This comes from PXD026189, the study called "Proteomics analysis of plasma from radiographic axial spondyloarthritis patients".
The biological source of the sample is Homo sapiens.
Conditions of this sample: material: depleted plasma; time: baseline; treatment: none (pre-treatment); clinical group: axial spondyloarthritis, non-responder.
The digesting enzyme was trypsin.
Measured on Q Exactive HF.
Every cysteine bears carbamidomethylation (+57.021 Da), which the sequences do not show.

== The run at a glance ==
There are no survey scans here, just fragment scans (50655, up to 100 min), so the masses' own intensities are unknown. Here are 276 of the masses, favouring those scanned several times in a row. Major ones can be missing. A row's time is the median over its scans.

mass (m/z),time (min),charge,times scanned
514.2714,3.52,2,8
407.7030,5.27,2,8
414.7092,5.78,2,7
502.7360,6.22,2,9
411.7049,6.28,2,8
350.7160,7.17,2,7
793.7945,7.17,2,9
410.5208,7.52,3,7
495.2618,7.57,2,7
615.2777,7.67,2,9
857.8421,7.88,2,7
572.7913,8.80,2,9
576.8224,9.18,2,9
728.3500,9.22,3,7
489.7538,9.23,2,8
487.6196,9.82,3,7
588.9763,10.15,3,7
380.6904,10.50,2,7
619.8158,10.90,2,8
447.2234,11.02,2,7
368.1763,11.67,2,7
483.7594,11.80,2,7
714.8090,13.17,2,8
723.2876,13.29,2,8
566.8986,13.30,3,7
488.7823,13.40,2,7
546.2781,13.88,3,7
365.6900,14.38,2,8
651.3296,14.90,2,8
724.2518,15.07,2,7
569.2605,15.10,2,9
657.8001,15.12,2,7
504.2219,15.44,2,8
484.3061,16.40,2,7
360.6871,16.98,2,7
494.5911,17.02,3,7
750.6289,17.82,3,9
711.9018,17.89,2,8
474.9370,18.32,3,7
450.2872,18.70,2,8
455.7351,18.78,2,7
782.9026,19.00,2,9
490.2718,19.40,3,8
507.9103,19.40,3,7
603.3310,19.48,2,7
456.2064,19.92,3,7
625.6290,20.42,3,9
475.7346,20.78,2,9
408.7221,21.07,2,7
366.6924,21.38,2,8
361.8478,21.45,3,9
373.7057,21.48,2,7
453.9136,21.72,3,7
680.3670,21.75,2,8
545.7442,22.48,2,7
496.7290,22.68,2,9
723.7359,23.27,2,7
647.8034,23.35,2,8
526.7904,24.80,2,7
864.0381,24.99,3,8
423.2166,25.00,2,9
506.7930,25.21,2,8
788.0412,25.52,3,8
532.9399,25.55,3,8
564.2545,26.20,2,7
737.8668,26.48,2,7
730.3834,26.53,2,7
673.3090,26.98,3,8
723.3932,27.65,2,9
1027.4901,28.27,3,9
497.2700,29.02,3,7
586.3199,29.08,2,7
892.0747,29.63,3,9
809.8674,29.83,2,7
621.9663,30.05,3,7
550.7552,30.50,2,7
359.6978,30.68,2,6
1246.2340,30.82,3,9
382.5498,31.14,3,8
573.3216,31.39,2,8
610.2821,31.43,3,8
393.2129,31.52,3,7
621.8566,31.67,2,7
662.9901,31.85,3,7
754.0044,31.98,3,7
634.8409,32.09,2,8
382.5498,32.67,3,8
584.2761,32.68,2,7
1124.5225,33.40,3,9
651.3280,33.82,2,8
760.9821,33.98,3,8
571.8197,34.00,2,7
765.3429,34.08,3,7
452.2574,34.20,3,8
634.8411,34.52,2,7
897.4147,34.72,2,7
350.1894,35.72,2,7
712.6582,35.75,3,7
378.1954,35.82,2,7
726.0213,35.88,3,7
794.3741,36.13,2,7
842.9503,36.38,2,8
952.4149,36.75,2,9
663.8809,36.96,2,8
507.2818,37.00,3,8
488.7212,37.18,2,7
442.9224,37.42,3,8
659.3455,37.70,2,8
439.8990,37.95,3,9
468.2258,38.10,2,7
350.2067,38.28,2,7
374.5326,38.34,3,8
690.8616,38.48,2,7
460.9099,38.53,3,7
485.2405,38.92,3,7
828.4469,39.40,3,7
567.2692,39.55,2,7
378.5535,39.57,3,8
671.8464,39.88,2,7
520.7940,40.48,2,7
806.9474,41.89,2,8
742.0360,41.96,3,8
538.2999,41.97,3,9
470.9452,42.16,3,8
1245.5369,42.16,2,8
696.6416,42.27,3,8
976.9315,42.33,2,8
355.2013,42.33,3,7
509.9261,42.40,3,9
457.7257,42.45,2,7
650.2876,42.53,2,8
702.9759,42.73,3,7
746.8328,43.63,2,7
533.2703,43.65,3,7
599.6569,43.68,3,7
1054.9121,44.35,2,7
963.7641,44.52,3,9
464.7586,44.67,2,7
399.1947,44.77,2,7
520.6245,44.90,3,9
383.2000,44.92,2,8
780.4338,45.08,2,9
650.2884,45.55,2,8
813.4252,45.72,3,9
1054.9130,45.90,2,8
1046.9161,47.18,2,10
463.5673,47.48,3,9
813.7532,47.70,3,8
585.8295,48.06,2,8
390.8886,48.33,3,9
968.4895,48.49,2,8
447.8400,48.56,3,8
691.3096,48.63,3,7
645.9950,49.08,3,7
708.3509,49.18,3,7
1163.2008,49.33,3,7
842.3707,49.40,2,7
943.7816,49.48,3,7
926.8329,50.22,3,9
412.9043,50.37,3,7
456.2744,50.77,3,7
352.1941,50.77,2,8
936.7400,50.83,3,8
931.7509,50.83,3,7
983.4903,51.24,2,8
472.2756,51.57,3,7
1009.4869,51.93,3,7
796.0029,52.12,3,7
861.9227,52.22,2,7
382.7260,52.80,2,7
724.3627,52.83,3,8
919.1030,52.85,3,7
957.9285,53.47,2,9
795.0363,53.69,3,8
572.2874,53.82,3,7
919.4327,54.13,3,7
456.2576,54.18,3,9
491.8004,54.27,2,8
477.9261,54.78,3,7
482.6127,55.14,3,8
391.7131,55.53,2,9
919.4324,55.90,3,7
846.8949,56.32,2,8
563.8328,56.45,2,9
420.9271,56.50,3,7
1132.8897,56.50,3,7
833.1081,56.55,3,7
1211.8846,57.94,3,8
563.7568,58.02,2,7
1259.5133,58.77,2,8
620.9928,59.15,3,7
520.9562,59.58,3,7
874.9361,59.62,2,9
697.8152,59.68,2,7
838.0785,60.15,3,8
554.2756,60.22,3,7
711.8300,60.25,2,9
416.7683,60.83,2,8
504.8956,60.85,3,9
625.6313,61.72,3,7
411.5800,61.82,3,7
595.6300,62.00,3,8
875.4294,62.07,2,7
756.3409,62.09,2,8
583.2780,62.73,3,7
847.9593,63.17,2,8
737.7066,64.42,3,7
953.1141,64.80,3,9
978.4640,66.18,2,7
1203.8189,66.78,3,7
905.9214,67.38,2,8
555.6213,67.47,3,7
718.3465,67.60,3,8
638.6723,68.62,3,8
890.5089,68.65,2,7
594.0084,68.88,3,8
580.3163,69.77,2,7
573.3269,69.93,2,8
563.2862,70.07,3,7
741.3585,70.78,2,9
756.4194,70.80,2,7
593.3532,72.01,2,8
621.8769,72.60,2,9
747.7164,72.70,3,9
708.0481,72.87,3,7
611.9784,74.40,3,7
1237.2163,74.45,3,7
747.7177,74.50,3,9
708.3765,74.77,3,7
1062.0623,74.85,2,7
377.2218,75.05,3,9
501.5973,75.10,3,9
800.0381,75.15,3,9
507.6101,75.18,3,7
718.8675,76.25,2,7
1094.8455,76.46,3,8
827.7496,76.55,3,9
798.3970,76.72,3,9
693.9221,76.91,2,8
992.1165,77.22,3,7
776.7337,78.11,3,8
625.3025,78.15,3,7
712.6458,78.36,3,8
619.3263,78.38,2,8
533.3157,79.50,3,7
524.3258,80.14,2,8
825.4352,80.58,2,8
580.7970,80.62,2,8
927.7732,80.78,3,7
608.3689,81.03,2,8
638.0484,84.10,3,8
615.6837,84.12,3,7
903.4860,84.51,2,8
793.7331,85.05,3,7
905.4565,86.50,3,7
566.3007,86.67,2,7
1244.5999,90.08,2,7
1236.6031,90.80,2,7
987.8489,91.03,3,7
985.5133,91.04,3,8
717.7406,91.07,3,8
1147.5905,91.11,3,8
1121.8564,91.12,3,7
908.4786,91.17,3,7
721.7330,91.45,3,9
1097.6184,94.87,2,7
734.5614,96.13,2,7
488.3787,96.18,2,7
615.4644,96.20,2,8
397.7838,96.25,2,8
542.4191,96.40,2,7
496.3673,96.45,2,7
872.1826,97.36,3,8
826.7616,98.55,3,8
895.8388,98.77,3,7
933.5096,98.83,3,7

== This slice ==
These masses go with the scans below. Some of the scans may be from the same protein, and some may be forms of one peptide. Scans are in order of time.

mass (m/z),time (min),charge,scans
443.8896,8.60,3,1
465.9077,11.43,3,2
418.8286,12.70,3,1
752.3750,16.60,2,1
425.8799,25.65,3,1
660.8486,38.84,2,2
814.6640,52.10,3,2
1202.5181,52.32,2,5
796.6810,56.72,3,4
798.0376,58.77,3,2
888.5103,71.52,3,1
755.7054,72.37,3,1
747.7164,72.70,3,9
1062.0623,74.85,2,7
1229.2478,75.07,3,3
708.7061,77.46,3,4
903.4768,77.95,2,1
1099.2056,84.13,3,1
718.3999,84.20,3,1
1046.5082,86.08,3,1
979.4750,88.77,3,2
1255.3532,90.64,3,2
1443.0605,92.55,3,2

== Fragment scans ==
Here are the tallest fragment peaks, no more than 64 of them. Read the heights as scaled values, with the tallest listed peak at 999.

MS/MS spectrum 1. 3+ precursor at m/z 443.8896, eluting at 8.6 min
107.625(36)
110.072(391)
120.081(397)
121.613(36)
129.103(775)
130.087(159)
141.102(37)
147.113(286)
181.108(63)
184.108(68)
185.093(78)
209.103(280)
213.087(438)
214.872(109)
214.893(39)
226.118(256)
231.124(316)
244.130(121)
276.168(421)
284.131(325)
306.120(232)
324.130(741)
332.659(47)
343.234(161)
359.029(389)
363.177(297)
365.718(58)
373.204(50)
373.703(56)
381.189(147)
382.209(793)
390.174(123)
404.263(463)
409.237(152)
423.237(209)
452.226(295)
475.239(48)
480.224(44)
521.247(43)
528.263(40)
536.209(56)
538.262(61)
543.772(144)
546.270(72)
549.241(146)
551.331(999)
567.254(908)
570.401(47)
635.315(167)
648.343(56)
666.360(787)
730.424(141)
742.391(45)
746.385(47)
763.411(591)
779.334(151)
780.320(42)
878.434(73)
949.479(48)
Ranked matches:
1. DKHADPDFTRK 0.99
From: Inter-alpha-trypsin inhibitor heavy chain H2 (ITIH2, P19823)
Fragment matches:
110.072,immonium H
120.081,immonium F
129.103,y1-H2O+
130.087,y1-NH3+
147.113,y1+
181.108,int(HA-CO)
185.093,int(DP-CO)
209.103,int(HA)
213.087,int(DP)
226.118,b2-H2O+
244.130,b2+
276.168,y4++
284.131,b5++
324.130,int(HAD)
332.659,b6++
363.177,b3-H2O+
373.204,y6-H2O++
381.189,b3+
382.209,y6++
390.174,b7++
404.263,y3+
452.226,b4+
475.239,y8++
543.772,y9++
549.241,b5-H2O+
551.331,y4+
567.254,b5+
648.343,y5-H2O+
666.360,y5+
746.385,y6-NH3+
763.411,y6+
779.334,b7+
878.434,y7+
949.479,y8+
Further peaks fit a co-eluting peptide: ASCKVPVK, charge 2, m/z 444.75; its peaks: y3+ 343.234, b5+ 546.270, y5+ 570.401, b7+ 742.391

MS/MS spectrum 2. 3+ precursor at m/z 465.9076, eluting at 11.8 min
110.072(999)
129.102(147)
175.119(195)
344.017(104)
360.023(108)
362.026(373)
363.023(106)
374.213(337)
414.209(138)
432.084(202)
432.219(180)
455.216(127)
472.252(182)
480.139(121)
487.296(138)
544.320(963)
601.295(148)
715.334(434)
Ranked matches:
1. RLSN[+0.9840]ENHGIAQR 0.95
From: Inter-alpha-trypsin inhibitor heavy chain H2 (ITIH2, P19823)
Fragment matches:
110.072,immonium H
175.119,y1+
374.213,y3+
455.216,b8++
472.252,b4+
487.296,y4+
544.320,y5+
601.295,b5+
715.334,b6+

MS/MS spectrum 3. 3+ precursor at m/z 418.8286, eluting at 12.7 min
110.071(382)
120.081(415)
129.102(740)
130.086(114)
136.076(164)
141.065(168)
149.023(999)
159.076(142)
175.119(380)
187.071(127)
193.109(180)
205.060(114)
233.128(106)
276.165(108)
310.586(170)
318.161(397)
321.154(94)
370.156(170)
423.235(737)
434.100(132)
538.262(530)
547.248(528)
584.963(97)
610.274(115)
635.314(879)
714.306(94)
Ranked matches:
1. DKHADPDFTR + an iron(III) ion in place of three protons (+52.911 Da) (site open) 0.90
From: Inter-alpha-trypsin inhibitor heavy chain H2 (ITIH2, P19823)
Fragment matches:
110.071,immonium H
120.081,immonium F
149.023,b2++
159.076,int(AD-CO)
175.119,y1+
187.071,int(AD)
276.165,y2+
310.586,b5++
318.161,y5++
423.235,y3+
434.100,b3+
538.262,y4+
635.314,y5+

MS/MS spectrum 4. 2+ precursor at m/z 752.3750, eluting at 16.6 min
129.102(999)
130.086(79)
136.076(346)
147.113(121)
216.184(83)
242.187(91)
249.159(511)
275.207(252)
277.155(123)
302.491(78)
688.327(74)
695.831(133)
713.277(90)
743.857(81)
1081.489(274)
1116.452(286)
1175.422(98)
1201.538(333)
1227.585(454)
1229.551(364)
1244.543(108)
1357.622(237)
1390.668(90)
Ranked matches:
1. IYGNQDTSSQLKK with a sodium ion in place of a proton (+21.982 Da); the site is not settled 0.90
From: Inter-alpha-trypsin inhibitor heavy chain H2 (ITIH2, P19823)
Fragment matches:
129.102,y1-H2O+
130.086,y1-NH3+
136.076,immonium Y
147.113,y1+
242.187,int(LK)
249.159,a2+
275.207,y2+
277.155,b2+
695.831,y12++
713.277,b6+
743.857,prec-NH3++
1116.452,b10+
1201.538,a11+
1227.585,y11+
1229.551,b11+
1357.622,b12+
1390.668,y12+

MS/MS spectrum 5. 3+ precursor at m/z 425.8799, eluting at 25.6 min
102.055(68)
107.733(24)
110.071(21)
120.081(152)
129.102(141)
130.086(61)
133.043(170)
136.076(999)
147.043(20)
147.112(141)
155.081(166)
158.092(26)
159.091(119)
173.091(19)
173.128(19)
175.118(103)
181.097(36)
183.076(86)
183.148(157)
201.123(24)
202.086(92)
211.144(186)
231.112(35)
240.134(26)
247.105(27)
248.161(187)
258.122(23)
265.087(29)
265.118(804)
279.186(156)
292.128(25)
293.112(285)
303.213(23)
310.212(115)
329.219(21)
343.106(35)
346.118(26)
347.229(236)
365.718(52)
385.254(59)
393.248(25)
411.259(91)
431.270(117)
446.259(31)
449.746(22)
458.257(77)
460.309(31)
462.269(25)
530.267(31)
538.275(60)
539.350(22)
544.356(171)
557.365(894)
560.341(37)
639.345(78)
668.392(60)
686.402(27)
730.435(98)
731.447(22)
Ranked matches:
1. EACNAWLQKR 0.99
From: Complement C1r subcomponent-like protein (C1RL, Q9NZP8)
Fragment matches:
102.055,a1+
133.043,immonium C(cam)
158.092,y1-NH3+
159.091,immonium W
173.091,a2+
175.118,y1+
183.076,b2-H2O+
303.213,y2+
343.106,b3-H2O+
365.718,y5++
431.270,y3+
449.746,y7-NH3++
458.257,y7++
538.275,y8++
544.356,y4+
730.435,y5+

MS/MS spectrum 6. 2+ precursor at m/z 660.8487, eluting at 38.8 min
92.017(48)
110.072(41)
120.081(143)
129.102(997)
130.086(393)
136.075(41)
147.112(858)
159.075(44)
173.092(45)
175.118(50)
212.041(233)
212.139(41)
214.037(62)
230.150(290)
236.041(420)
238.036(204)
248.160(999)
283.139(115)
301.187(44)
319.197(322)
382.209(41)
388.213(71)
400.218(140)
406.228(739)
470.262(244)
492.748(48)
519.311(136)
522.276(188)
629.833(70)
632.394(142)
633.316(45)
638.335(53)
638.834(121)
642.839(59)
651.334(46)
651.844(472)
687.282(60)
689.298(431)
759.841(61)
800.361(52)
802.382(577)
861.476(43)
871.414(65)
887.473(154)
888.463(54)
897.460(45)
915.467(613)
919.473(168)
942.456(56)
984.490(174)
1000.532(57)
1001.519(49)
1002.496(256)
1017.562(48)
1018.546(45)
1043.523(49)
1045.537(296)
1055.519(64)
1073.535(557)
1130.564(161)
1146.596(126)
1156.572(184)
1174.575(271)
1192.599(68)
Ranked matches:
1. TW[+15.9949]RNDLISATK 0.75
From: Inter-alpha-trypsin inhibitor heavy chain H2 (ITIH2, P19823), if the peptide is right
Fragment matches:
129.102,y1-H2O+
130.086,y1-NH3+
147.112,y1+
159.075,int(SA)
173.092,int(AT)
230.150,y2-H2O+
248.160,y2+
301.187,y3-H2O+
319.197,y3+
406.228,y4+
492.748,b8-H2O++
519.311,y5+
632.394,y6+
651.844,prec-H2O++
689.298,b5+
802.382,b6+
887.473,a7+
897.460,b7-H2O+
915.467,b7+
984.490,b8-H2O+
1000.532,y9-NH3+
1002.496,b8+
1017.562,y9+
1045.537,a9+
1055.519,b9-H2O+
1073.535,b9+
1156.572,b10-H2O+
1174.575,b10+

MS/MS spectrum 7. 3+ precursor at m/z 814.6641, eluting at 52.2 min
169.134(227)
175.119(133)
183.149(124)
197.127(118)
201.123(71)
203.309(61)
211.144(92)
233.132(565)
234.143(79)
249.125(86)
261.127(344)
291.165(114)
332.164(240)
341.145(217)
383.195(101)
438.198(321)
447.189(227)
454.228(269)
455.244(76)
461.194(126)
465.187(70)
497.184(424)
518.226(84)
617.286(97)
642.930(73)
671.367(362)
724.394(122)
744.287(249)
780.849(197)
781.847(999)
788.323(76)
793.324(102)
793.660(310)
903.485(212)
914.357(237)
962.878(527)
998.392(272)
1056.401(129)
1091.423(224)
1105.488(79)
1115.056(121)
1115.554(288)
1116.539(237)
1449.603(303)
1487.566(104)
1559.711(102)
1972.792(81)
Ranked matches:
1. M[+15.9949]LADAPPQDPSCCSGALYYGSK plus a potassium ion in place of a proton (+37.956 Da), site not determined 0.90
From: Inter-alpha-trypsin inhibitor heavy chain H2 (ITIH2, P19823)
Fragment matches:
197.127,b2-CH4SO+
233.132,a2+
234.143,y2+
261.127,b2+
291.165,y3+
332.164,b3+
447.189,b4+
454.228,y4+
518.226,b5+
617.286,y5+
793.324,prec-CH4SO+++
914.357,y16++
962.878,y17++
998.392,y18++
1091.423,y20++
1105.488,y10+
1449.603,y13+

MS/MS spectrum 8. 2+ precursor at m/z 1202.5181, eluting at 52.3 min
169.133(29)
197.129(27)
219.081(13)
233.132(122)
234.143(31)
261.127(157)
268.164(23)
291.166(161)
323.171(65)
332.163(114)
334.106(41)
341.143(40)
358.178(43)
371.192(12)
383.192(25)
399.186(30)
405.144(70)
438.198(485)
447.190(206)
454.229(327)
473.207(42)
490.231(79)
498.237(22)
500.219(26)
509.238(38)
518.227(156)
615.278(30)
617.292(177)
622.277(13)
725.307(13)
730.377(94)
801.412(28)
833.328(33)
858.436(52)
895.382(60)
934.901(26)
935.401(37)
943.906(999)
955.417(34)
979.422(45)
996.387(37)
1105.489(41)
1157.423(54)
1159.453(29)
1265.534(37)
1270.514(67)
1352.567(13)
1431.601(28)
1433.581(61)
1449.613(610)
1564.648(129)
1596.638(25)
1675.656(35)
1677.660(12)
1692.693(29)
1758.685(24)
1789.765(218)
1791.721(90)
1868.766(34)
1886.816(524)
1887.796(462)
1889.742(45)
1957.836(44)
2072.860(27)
Against scan 7, this peptide measures about 37.95 Da lighter. Recurring here: that scan's b4+, b5+, y2+, y3+, y4+, y5+, y10+ and y13+. Moved by the same mass, divided by the ion's charge: scan 7's y16++ to 895.382, y17++ to 943.906, y18++ to 979.422.
Ranked matches:
1. M[+15.9949]LADAPPQDPSCCSGALYYGSK 0.99
From: Inter-alpha-trypsin inhibitor heavy chain H2 (ITIH2, P19823)
Fragment matches:
197.129,b2-CH4SO+
233.132,a2+
234.143,y2+
261.127,b2+
268.164,b3-CH4SO+
291.166,y3+
323.171,int(PPQ)
332.163,b3+
341.143,int(PQD)
371.192,int(LADA)
383.192,b4-CH4SO+
438.198,int(PPQD)
447.190,b4+
454.229,y4+
490.231,a5+
500.219,b5-H2O+
518.227,b5+
615.278,b6+
617.292,y5+
725.307,y13++
730.377,y6+
801.412,y7+
858.436,y8+
895.382,y16++
934.901,y17-H2O++
935.401,y17-NH3++
943.906,y17++
955.417,b9+
979.422,y18++
1105.489,y10+
1265.534,y11+
1352.567,y12+
1431.601,y13-H2O+
1449.613,y13+
1564.648,y14+
1675.656,y15-NH3+
1692.693,y15+
1789.765,y16+
1886.816,y17+
1957.836,y18+
2072.860,y19+

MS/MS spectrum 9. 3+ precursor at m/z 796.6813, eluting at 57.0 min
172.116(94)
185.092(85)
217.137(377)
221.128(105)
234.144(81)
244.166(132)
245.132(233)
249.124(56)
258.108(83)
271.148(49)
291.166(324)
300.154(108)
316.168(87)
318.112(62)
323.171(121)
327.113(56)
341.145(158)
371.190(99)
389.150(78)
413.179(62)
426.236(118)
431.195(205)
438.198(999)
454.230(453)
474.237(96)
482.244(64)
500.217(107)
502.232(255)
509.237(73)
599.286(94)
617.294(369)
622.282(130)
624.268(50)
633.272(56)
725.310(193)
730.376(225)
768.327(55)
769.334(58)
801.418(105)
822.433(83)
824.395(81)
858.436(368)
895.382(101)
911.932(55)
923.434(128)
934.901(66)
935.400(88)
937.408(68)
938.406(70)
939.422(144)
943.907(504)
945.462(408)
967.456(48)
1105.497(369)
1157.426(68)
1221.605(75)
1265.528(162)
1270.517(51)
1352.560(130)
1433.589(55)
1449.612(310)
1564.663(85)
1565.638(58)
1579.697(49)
Against scan 8, the neutral mass is about 16.00 Da lighter. The peaks in common include scan 8's y8+, y10+, y11+, y12+, y13+, y13++, y16++ and y17++. Shifted by that mass: scan 8's b2+ to 245.132, b3+ to 316.168, b4+ to 431.195, b5+ to 502.232, b6+ to 599.286.
Ranked matches:
1. MLADAPPQDPSCCSGALYYGSK 0.99
From: Inter-alpha-trypsin inhibitor heavy chain H2 (ITIH2, P19823)
Fragment matches:
185.092,int(PS)
217.137,a2+
234.144,y2+
245.132,b2+
258.108,int(ADA)
291.166,y3+
300.154,int(LAD)
316.168,b3+
323.171,int(PPQ)
341.145,int(PQD)
371.190,int(LADA)
431.195,b4+
438.198,int(PPQD)
454.230,y4+
474.237,a5+
502.232,b5+
599.286,b6+
617.294,y5+
622.282,int(PPQDPS)
624.268,y11-H2O++
633.272,y11++
725.310,y13++
730.376,y6+
801.418,y7+
824.395,b8+
858.436,y8+
895.382,y16++
934.901,y17-H2O++
935.400,y17-NH3++
939.422,b9+
943.907,y17++
945.462,y9+
1105.497,y10+
1265.528,y11+
1352.560,y12+
1449.612,y13+

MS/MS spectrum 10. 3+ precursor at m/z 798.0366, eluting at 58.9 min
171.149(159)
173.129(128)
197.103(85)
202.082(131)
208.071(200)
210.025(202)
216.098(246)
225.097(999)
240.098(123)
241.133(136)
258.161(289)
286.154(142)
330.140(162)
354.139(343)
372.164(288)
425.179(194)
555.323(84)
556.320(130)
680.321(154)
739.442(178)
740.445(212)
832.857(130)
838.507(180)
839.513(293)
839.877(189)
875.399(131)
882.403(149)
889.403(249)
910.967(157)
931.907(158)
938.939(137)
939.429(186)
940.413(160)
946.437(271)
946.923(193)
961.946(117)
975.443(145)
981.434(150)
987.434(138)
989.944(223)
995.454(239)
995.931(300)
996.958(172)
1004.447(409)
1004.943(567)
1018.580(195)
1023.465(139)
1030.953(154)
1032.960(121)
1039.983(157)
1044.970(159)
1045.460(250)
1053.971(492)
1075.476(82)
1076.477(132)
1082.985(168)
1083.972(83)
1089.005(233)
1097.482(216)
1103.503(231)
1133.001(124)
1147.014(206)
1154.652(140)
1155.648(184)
Ranked matches: none found

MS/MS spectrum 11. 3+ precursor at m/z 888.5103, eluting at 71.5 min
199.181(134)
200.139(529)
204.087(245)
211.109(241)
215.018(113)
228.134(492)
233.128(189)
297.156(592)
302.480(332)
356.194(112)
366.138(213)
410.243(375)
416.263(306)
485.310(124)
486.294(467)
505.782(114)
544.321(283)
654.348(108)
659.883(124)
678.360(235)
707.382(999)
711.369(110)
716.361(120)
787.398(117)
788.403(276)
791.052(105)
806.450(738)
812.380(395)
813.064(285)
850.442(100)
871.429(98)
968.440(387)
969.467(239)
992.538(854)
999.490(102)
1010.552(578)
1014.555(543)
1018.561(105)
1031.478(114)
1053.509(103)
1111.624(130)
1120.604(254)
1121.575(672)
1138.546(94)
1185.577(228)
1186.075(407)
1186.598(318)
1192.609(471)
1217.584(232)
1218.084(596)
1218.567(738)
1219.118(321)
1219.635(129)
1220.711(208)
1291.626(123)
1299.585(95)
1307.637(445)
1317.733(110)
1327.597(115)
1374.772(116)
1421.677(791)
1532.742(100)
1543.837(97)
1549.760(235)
Ranked matches:
1. LLPAQLPAEKEVGPPLPQEAVPLQ[+0.9840]K 0.60
2. LLPAQLPAEKEVGPPLPQ[+0.9840]EAVPLQK 0.15
Localization is not certain.
From: Extracellular matrix protein 1 (ECM1, Q16610), if the peptide is right
Fragment matches for the leading candidate:
199.181,a2+
486.294,y4+
505.782,y9++
992.538,y9-H2O+
1010.552,y9+
1014.555,y19++
1220.711,y11+
1317.733,y12+
1374.772,y13+

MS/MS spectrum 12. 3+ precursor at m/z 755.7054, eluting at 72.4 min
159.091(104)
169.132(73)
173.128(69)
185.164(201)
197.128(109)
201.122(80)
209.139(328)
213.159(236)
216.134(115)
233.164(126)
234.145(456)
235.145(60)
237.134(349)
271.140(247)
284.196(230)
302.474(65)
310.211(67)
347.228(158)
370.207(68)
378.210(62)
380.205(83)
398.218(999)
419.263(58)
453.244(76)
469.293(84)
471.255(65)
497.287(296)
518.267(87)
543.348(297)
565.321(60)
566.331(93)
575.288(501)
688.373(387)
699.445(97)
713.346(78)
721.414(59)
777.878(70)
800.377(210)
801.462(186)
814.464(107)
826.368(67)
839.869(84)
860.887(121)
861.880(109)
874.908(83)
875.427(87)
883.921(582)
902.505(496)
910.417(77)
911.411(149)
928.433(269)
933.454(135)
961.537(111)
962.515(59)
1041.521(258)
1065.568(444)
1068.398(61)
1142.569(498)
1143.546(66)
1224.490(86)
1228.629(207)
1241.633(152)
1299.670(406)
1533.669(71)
Ranked matches:
1. FLHVPDTFEGHFDGVPVISK with an aluminium ion in place of three protons (+23.958 Da) (unlocalised) 0.40
From: Inter-alpha-trypsin inhibitor heavy chain H2 (ITIH2, P19823), if the peptide is right
Fragment matches:
216.134,y2-H2O+
233.164,a2+
234.145,y2+
310.211,int(PVI)
347.228,y3+
380.205,b3-H2O+
398.218,b3+
469.293,a4+
497.287,b4+
543.348,y5+
699.445,y7+
814.464,y8+
861.880,b15++
910.417,b16++
961.537,y9+

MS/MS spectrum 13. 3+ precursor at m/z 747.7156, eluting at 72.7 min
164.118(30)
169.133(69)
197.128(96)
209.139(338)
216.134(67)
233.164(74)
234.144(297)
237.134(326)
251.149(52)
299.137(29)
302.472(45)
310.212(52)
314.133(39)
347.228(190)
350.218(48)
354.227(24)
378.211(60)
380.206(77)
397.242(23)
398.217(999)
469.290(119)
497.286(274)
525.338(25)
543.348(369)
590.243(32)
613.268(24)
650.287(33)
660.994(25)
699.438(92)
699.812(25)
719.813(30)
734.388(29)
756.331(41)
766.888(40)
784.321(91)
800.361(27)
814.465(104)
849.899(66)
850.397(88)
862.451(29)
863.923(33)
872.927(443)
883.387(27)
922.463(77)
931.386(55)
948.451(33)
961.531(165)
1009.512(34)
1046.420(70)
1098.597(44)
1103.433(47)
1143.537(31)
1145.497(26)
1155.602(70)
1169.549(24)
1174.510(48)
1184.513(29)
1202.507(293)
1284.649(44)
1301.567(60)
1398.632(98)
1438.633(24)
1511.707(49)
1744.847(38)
Ranked matches:
1. FLHVPDTFEGHFDGVPVISK 0.99
From: Inter-alpha-trypsin inhibitor heavy chain H2 (ITIH2, P19823)
Fragment matches:
169.133,int(VP-CO)
197.128,int(VP)
209.139,int(HV-CO)
216.134,y2-H2O+
233.164,a2+
234.144,y2+
237.134,int(HV)
251.149,int(LH)
310.212,int(PVI)
314.133,int(PDT)
347.228,y3+
350.218,y7++
380.206,b3-H2O+
397.242,int(PVIS)
398.217,b3+
469.290,a4+
497.286,b4+
525.338,y5-H2O+
543.348,y5+
590.243,int(PDTFE)
660.994,y18+++
699.438,y7+
766.888,y14++
800.361,b14++
814.465,y8+
849.899,b15++
850.397,b15++ isotope
863.923,y16-H2O++
872.927,y16++
922.463,y17++
961.531,y9+
1098.597,y10+
1143.537,b10+
1155.602,y11+
1284.649,y12+
1744.847,y16+

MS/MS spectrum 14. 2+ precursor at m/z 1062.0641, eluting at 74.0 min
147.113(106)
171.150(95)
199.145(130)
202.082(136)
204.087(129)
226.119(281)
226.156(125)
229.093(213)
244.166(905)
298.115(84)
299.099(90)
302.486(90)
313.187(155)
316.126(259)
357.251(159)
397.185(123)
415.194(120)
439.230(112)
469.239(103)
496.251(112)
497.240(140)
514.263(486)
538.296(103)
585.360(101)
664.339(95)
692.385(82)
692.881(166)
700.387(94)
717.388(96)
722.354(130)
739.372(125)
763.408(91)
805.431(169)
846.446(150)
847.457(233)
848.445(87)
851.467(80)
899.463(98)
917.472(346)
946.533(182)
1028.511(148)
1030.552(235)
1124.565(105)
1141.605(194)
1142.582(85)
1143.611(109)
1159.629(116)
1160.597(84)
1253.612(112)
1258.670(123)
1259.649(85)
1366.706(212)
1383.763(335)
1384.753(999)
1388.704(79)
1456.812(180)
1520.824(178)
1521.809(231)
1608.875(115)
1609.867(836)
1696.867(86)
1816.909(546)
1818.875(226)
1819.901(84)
Ranked matches:
1. VVNNSPQPQNVVFDVQ[+0.9840]IPK 0.98
From: Inter-alpha-trypsin inhibitor heavy chain H2 (ITIH2, P19823)
Fragment matches:
147.113,y1+
171.150,a2+
199.145,b2+
202.082,int(NS)
226.119,int(PQ)
226.156,y2-H2O+
229.093,int(NN)
244.166,y2+
298.115,int(NNS-H2O)
313.187,b3+
316.126,int(NNS)
357.251,y3+
415.194,int(VNNS)
439.230,int(PQNV)
496.251,b5-H2O+
497.240,b5-NH3+
514.263,b5+
538.296,int(PQNVV)
585.360,y5+
664.339,int(PQPQNV)
692.881,y12++
700.387,y6+
722.354,b7-NH3+
739.372,b7+
805.431,y14++
847.457,y7+
946.533,y8+
1159.629,y10+
1258.670,b12-H2O+
1259.649,b12-NH3+
1384.753,y12+
1609.867,y14+
1696.867,y15+

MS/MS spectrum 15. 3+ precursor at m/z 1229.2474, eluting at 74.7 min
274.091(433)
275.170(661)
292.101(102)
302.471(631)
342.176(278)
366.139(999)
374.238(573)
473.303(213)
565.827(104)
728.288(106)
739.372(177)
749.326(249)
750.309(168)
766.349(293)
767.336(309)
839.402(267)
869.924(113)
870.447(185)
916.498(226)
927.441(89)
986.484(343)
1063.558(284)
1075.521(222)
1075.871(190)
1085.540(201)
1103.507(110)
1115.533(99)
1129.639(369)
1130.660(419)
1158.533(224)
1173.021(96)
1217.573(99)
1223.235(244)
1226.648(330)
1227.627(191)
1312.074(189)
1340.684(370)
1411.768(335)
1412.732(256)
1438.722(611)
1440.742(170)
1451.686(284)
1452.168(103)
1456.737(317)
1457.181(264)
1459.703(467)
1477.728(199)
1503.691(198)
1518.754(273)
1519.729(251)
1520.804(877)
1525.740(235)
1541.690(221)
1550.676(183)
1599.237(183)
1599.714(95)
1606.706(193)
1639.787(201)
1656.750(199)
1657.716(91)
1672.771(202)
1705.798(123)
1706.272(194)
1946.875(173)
Ranked matches:
1. NVQFNYPHTSVTDVTQ[+0.9840]N[+0.9840]NFHNYFGGSEIVVAGK 0.60
2. NVQFNYPHTSVTDVTQ[+0.9840]NN[+0.9840]FHNYFGGSEIVVAGK 0.10
3. NVQFN[+0.9840]YPHTSVTDVTQN[+0.9840]NFHNYFGGSEIVVAGK 0.10
Localization is not certain.
From: Inter-alpha-trypsin inhibitor heavy chain H2 (ITIH2, P19823), if the peptide is right
Fragment matches for the leading candidate:
275.170,y3+
342.176,b3+
374.238,y4+
473.303,y5+
739.372,y14++
749.326,b6-NH3+
766.349,b6+
869.924,y16++
916.498,y10+
927.441,y17++
1063.558,y11+
1223.235,prec-H2O+++
1226.648,y12+
1312.074,b22++
1340.684,y13+
1451.686,y27-H2O++
1452.168,y27-NH3++
1477.728,y14+
1503.691,b13+
1550.676,b27++
1599.237,y29++
1656.750,b29++
1672.771,y30++
1706.272,b30++

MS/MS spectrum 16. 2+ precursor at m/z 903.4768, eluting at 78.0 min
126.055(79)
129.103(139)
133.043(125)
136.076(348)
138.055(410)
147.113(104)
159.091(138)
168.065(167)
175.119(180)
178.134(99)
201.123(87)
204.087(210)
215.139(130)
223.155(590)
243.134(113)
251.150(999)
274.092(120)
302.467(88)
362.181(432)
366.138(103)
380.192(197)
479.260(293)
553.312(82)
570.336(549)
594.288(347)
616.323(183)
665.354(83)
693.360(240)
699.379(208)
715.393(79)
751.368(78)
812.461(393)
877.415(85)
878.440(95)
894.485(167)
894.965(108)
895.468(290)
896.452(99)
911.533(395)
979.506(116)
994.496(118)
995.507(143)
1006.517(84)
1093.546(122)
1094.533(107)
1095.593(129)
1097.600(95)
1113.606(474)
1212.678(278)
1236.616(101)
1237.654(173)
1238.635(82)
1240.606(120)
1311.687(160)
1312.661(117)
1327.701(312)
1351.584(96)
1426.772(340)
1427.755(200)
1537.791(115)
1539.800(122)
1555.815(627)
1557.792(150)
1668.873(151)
Ranked matches:
1. HLEVDVW[+15.9949]VIEPQGLR 0.90
From: Inter-alpha-trypsin inhibitor heavy chain H2 (ITIH2, P19823)
Fragment matches:
159.091,immonium W
175.119,y1+
215.139,int(LE-CO)
223.155,a2+
243.134,int(LE)
251.150,b2+
362.181,b3-H2O+
380.192,b3+
479.260,b4+
553.312,y5-NH3+
570.336,y5+
594.288,b5+
693.360,b6+
699.379,y6+
751.368,b13-NH3++
812.461,y7+
877.415,b7-H2O+
894.485,prec-H2O++
894.965,prec-NH3++
911.533,y8+
994.496,b8+
995.507,b8+ isotope
1095.593,y9-H2O+
1113.606,y9+
1212.678,y10+
1236.616,b10+
1327.701,y11+
1426.772,y12+
1537.791,y13-H2O+
1555.815,y13+

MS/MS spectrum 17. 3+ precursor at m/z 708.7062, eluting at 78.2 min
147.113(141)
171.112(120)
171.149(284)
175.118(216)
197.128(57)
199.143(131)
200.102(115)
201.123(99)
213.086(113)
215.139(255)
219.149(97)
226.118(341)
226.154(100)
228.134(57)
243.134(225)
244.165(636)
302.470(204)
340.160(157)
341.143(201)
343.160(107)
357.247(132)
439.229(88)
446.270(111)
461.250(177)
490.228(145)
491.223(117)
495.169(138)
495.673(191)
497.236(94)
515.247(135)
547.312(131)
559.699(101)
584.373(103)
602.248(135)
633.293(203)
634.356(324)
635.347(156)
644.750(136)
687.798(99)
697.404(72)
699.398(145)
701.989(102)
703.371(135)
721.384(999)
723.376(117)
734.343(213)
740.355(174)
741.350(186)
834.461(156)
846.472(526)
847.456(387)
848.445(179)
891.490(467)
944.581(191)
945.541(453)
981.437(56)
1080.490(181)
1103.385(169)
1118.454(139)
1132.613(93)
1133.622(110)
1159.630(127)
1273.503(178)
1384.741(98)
Ranked matches:
1. VVNN[+0.9840]SPQPQN[+0.9840]VVFDVQIPK 0.45
2. VVN[+0.9840]NSPQPQN[+0.9840]VVFDVQIPK 0.45
Localization is not certain.
From: Inter-alpha-trypsin inhibitor heavy chain H2 (ITIH2, P19823)
Fragment matches for the leading candidate:
147.113,y1+
171.149,a2+
199.143,b2+
226.154,y2-H2O+
244.165,y2+
341.143,int(PQN[+0.9840])
343.160,int(QN[+0.9840]V)
357.247,y3+
490.228,int(FDVQ)
497.236,b5-H2O+
515.247,b5+
584.373,y5+
635.347,y11-H2O++
699.398,y6+
740.355,b7+
846.472,y7+
945.541,y8+
1080.490,b10+
1159.630,y10+
1384.741,y12+

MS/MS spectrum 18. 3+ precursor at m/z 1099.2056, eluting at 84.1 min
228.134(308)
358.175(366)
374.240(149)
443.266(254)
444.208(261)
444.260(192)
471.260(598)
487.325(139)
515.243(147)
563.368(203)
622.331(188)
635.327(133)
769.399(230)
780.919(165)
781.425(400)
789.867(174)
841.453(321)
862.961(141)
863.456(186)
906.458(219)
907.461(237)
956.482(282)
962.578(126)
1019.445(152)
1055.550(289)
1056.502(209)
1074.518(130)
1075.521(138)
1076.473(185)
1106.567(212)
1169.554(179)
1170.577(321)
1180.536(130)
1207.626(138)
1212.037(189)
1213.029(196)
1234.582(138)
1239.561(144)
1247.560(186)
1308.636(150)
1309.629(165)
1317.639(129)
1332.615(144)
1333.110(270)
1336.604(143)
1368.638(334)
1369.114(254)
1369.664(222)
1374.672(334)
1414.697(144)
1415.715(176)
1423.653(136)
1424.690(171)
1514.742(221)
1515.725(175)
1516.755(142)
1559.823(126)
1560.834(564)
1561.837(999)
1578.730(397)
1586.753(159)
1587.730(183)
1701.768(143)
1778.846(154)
Ranked matches:
1. NVKENIQDN[+0.9840]ISLFSLGM[+15.9949]GFDVDYDFLKR via the M+1 peak 0.60
2. N[+0.9840]VKENIQDNISLFSLGM[+15.9949]GFDVDYDFLKR via the M+1 peak 0.25
From: Inter-alpha-trypsin inhibitor heavy chain H2 (ITIH2, P19823)
Fragment matches for the leading candidate:
471.260,b4+
563.368,y4+
789.867,y13++
841.453,y6+
956.482,y7+
1055.550,y8+
1056.502,b9+
1170.577,y9+
1317.639,y10+
1374.672,y11+
1516.755,b13+
1578.730,y13+
1586.753,b14-NH3+
1778.846,y15+

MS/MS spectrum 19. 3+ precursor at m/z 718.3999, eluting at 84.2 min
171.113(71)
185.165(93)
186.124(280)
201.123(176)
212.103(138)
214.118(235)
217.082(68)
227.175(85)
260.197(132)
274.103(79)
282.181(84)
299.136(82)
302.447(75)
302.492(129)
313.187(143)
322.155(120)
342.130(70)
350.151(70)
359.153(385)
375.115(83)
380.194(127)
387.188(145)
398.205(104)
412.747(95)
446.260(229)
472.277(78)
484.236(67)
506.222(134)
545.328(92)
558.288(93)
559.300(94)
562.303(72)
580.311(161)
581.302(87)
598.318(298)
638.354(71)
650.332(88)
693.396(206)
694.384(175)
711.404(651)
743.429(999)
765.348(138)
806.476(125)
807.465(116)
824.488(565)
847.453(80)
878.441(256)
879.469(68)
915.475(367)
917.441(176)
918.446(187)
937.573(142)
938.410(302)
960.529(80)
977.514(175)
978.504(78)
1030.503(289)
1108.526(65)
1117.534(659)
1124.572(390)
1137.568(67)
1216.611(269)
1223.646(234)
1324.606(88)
Ranked matches:
1. PNSVSLIILVSDGDPTVGELK 0.90
From: Inter-alpha-trypsin inhibitor heavy chain H2 (ITIH2, P19823)
Fragment matches:
201.123,int(SL)
212.103,b2+
227.175,int(LI)
260.197,y2+
299.136,b3+
359.153,int(VSDG)
375.115,int(SDGD)
380.194,b4-H2O+
387.188,int(TVGE)
398.205,b4+
446.260,y4+
484.236,int(PTVGE)
545.328,y5+
580.311,b6-H2O+
598.318,b6+
693.396,b7-H2O+
694.384,b7-NH3+
711.404,b7+
743.429,y7+
806.476,b8-H2O+
807.465,b8-NH3+
824.488,b8+
915.475,y9+
937.573,b9+
1030.503,y10+
1117.534,y11+
1216.611,y12+

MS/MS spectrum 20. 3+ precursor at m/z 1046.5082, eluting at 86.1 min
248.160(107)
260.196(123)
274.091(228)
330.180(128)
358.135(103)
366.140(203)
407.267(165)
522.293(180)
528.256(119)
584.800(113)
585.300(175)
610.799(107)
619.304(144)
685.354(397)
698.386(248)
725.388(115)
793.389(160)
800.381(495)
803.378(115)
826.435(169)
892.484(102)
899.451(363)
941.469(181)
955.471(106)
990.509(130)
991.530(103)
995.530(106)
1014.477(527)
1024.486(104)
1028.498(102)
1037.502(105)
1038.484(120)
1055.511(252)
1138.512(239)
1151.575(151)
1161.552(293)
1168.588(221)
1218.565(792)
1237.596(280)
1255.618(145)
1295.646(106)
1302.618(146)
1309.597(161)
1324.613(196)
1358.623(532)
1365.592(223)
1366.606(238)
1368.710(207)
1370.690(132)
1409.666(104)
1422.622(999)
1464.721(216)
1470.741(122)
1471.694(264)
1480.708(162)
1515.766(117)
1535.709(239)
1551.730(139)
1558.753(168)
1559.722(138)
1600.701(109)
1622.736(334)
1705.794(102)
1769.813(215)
Ranked matches:
1. NVKENIQDNISLFSLGM[+15.9949]GFDVDYDFLK 0.99
From: Inter-alpha-trypsin inhibitor heavy chain H2 (ITIH2, P19823)
Fragment matches:
260.196,y2+
358.135,int(QDN)
407.267,y3+
522.293,y4+
528.256,b9++
584.800,b10++
585.300,b5+
619.304,b11-H2O++
685.354,y5+
698.386,b6+
793.389,b14-NH3++
800.381,y6+
826.435,b7+
899.451,y7+
941.469,b8+
1014.477,y8+
1037.502,b9-H2O+
1038.484,b9-NH3+
1055.511,b9+
1151.575,b10-NH3+
1161.552,y9+
1168.588,b10+
1218.565,y10+
1255.618,b11+
1358.623,y12-CH4SO+
1365.592,y11+
1366.606,y11+ isotope
1368.710,b12+
1422.622,y12+
1515.766,b13+
1535.709,y13+
1622.736,y14+
1769.813,y15+

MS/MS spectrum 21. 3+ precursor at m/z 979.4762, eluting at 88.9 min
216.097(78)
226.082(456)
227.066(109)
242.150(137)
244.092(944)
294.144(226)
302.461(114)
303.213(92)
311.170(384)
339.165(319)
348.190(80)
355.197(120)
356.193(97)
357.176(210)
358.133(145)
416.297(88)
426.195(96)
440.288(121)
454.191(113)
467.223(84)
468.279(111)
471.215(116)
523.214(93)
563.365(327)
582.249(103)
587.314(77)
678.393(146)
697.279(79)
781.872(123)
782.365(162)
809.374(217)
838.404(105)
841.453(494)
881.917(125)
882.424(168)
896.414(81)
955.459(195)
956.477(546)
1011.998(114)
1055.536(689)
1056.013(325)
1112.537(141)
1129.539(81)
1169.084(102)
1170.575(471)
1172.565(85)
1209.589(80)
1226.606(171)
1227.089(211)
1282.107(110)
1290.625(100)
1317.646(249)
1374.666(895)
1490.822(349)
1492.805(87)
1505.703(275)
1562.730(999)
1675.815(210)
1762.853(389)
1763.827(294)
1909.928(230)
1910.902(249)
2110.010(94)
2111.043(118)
Ranked matches:
1. ENIQDNISLFSLGMGFDVDYDFLKR 0.99
From: Inter-alpha-trypsin inhibitor heavy chain H2 (ITIH2, P19823)
Fragment matches:
216.097,a2+
226.082,b2-H2O+
227.066,b2-NH3+
242.150,int(IQ)
244.092,b2+
303.213,y2+
339.165,b3-H2O+
348.190,int(SLF)
356.193,int(NIQ)
357.176,b3+
358.133,int(QDN)
416.297,y3+
467.223,b4-H2O+
471.215,int(NIQD)
563.365,y4+
582.249,b5-H2O+
678.393,y5+
697.279,b6-NH3+
781.872,y13++
809.374,b7-H2O+
838.404,y14++
841.453,y6+
881.917,y15++
882.424,y15++ isotope
896.414,b8-H2O+
955.459,y16++
956.477,y7+
1011.998,y17++
1055.536,y8+
1169.084,y20++
1170.575,y9+
1226.606,y21++
1282.107,y22-NH3++
1290.625,y22++
1317.646,y10+
1374.666,b12+
1505.703,y12+
1562.730,b14+
1675.815,y14+
1762.853,y15+
1909.928,y16+
2110.010,y18+

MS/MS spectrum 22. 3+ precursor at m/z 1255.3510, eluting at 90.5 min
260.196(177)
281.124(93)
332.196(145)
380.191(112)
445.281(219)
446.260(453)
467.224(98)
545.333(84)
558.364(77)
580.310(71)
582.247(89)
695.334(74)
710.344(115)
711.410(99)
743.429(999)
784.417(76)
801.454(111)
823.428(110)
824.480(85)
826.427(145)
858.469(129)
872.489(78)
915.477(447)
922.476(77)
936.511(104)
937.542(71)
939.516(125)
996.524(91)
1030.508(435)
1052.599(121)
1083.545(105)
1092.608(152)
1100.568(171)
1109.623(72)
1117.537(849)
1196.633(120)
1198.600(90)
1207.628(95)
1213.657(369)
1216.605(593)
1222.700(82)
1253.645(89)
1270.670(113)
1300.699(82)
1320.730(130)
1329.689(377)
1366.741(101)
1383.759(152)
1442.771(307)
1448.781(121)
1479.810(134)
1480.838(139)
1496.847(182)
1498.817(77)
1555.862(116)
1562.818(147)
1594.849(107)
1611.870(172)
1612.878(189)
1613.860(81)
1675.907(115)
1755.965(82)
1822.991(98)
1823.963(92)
Relative to scan 19, the neutral mass is about 1610.85 Da heavier. The peaks in common include scan 19's y2+, y4+, y5+, y7+, y9+, y10+, y11+ and y12+.
Ranked matches:
1. AIFILNEANNLGLLDPNSVSLIILVSDGDPTVGELK 0.99
From: Inter-alpha-trypsin inhibitor heavy chain H2 (ITIH2, P19823)
Fragment matches:
260.196,y2+
332.196,b3+
445.281,b4+
446.260,y4+
545.333,y5+
558.364,b5+
743.429,y7+
784.417,b7-NH3+
801.454,b7+
872.489,b8+
915.477,y9+
1030.508,y10+
1083.545,b10-NH3+
1100.568,b10+
1117.537,y11+
1196.633,b11-NH3+
1198.600,y12-H2O+
1213.657,b11+
1216.605,y12+
1253.645,b12-NH3+
1270.670,b12+
1329.689,y13+
1366.741,b13-NH3+
1383.759,b13+
1442.771,y14+
1479.810,b14-NH3+
1496.847,b14+
1555.862,y15+
1594.849,b15-NH3+
1611.870,b15+
1612.878,b15+ isotope
1755.965,y17+

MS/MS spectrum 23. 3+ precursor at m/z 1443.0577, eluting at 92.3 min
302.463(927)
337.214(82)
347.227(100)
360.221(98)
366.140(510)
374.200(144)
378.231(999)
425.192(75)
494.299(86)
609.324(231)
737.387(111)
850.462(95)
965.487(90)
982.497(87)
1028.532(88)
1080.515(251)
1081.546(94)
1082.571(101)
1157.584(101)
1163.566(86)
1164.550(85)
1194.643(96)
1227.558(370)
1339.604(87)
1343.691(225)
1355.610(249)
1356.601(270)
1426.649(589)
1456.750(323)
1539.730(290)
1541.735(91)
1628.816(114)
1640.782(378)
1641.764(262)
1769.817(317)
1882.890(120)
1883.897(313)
Ranked matches:
1. FDPAKLDQIESVITATSAN[+0.9840]TQLVLETLAQM[+15.9949]DDLQDFLSK via the M+1 peak 0.70
2. FDPAKLDQIESVITATSANTQ[+0.9840]LVLETLAQM[+15.9949]DDLQDFLSK via the M+1 peak 0.15
From: Inter-alpha-trypsin inhibitor heavy chain H2 (ITIH2, P19823)
Fragment matches for the leading candidate:
347.227,y3+
494.299,y4+
609.324,y5+
737.387,y6+
850.462,y7+
965.487,y8+
982.497,y17-H2O++
1028.532,b9+
1080.515,y9+
1157.584,b10+
1227.558,y10+
1343.691,b12+
1355.610,y11+
1426.649,y12+
1456.750,b13+
1539.730,y13+
1640.782,y14+
1769.817,y15+
1882.890,y16+
1883.897,y16+ isotope

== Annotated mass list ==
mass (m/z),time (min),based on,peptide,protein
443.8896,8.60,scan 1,DKHADPDFTRK,ITIH2
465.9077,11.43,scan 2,RLSN[+0.9840]ENHGIAQR,ITIH2
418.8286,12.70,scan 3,DKHADPDFTR with an iron(III) ion in place of three protons (+52.911 Da); the site is not settled,ITIH2
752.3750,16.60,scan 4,"IYGNQDTSSQLKK and a sodium ion in place of a proton (+21.982 Da), position not fixed by the fragments",ITIH2
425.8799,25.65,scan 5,EACNAWLQKR,C1RL
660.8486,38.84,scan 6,TW[+15.9949]RNDLISATK (uncertain),"ITIH2, if the peptide is right"
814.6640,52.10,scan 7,"M[+15.9949]LADAPPQDPSCCSGALYYGSK, carrying a potassium ion in place of a proton (+37.956 Da) at an undetermined site",ITIH2
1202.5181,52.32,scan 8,M[+15.9949]LADAPPQDPSCCSGALYYGSK,ITIH2
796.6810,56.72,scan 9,MLADAPPQDPSCCSGALYYGSK,ITIH2
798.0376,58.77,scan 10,unknown,-
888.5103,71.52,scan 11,LLPAQLPAEKEVGPPLPQEAVPLQ[+0.9840]K (uncertain),"ECM1, if the peptide is right"
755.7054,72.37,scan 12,"FLHVPDTFEGHFDGVPVISK, carrying an aluminium ion in place of three protons (+23.958 Da) at an undetermined site (only a guess)","ITIH2, if the peptide is right"
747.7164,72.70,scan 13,FLHVPDTFEGHFDGVPVISK,ITIH2
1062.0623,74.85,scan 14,VVNNSPQPQNVVFDVQ[+0.9840]IPK,ITIH2
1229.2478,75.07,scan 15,NVQFNYPHTSVTDVTQ[+0.9840]N[+0.9840]NFHNYFGGSEIVVAGK (uncertain),"ITIH2, if the peptide is right"
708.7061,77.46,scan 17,VVNN[+0.9840]SPQPQN[+0.9840]VVFDVQIPK (site uncertain),ITIH2
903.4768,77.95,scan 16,HLEVDVW[+15.9949]VIEPQGLR,ITIH2
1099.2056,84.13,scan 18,NVKENIQDN[+0.9840]ISLFSLGM[+15.9949]GFDVDYDFLKR via the M+1 peak (uncertain),ITIH2
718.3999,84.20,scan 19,PNSVSLIILVSDGDPTVGELK,ITIH2
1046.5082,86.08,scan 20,NVKENIQDNISLFSLGM[+15.9949]GFDVDYDFLK,ITIH2
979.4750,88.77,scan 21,ENIQDNISLFSLGMGFDVDYDFLKR,ITIH2
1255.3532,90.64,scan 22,AIFILNEANNLGLLDPNSVSLIILVSDGDPTVGELK,ITIH2
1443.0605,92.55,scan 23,FDPAKLDQIESVITATSAN[+0.9840]TQLVLETLAQM[+15.9949]DDLQDFLSK via the M+1 peak (uncertain),ITIH2

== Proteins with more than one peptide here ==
- Scans 1, 2, 3, 4, 7, 8, 9, 13, 14, 16, 17, 18, 19, 20, 21, 22 and 23: 14 peptides of Inter-alpha-trypsin inhibitor heavy chain H2 (ITIH2, P19823). These scans cover residues 94-112, 208-242, 395-430, 437-488, 533-582 and 639-660 of its 946 residues. Scans 6, 12 and 15 may belong here too.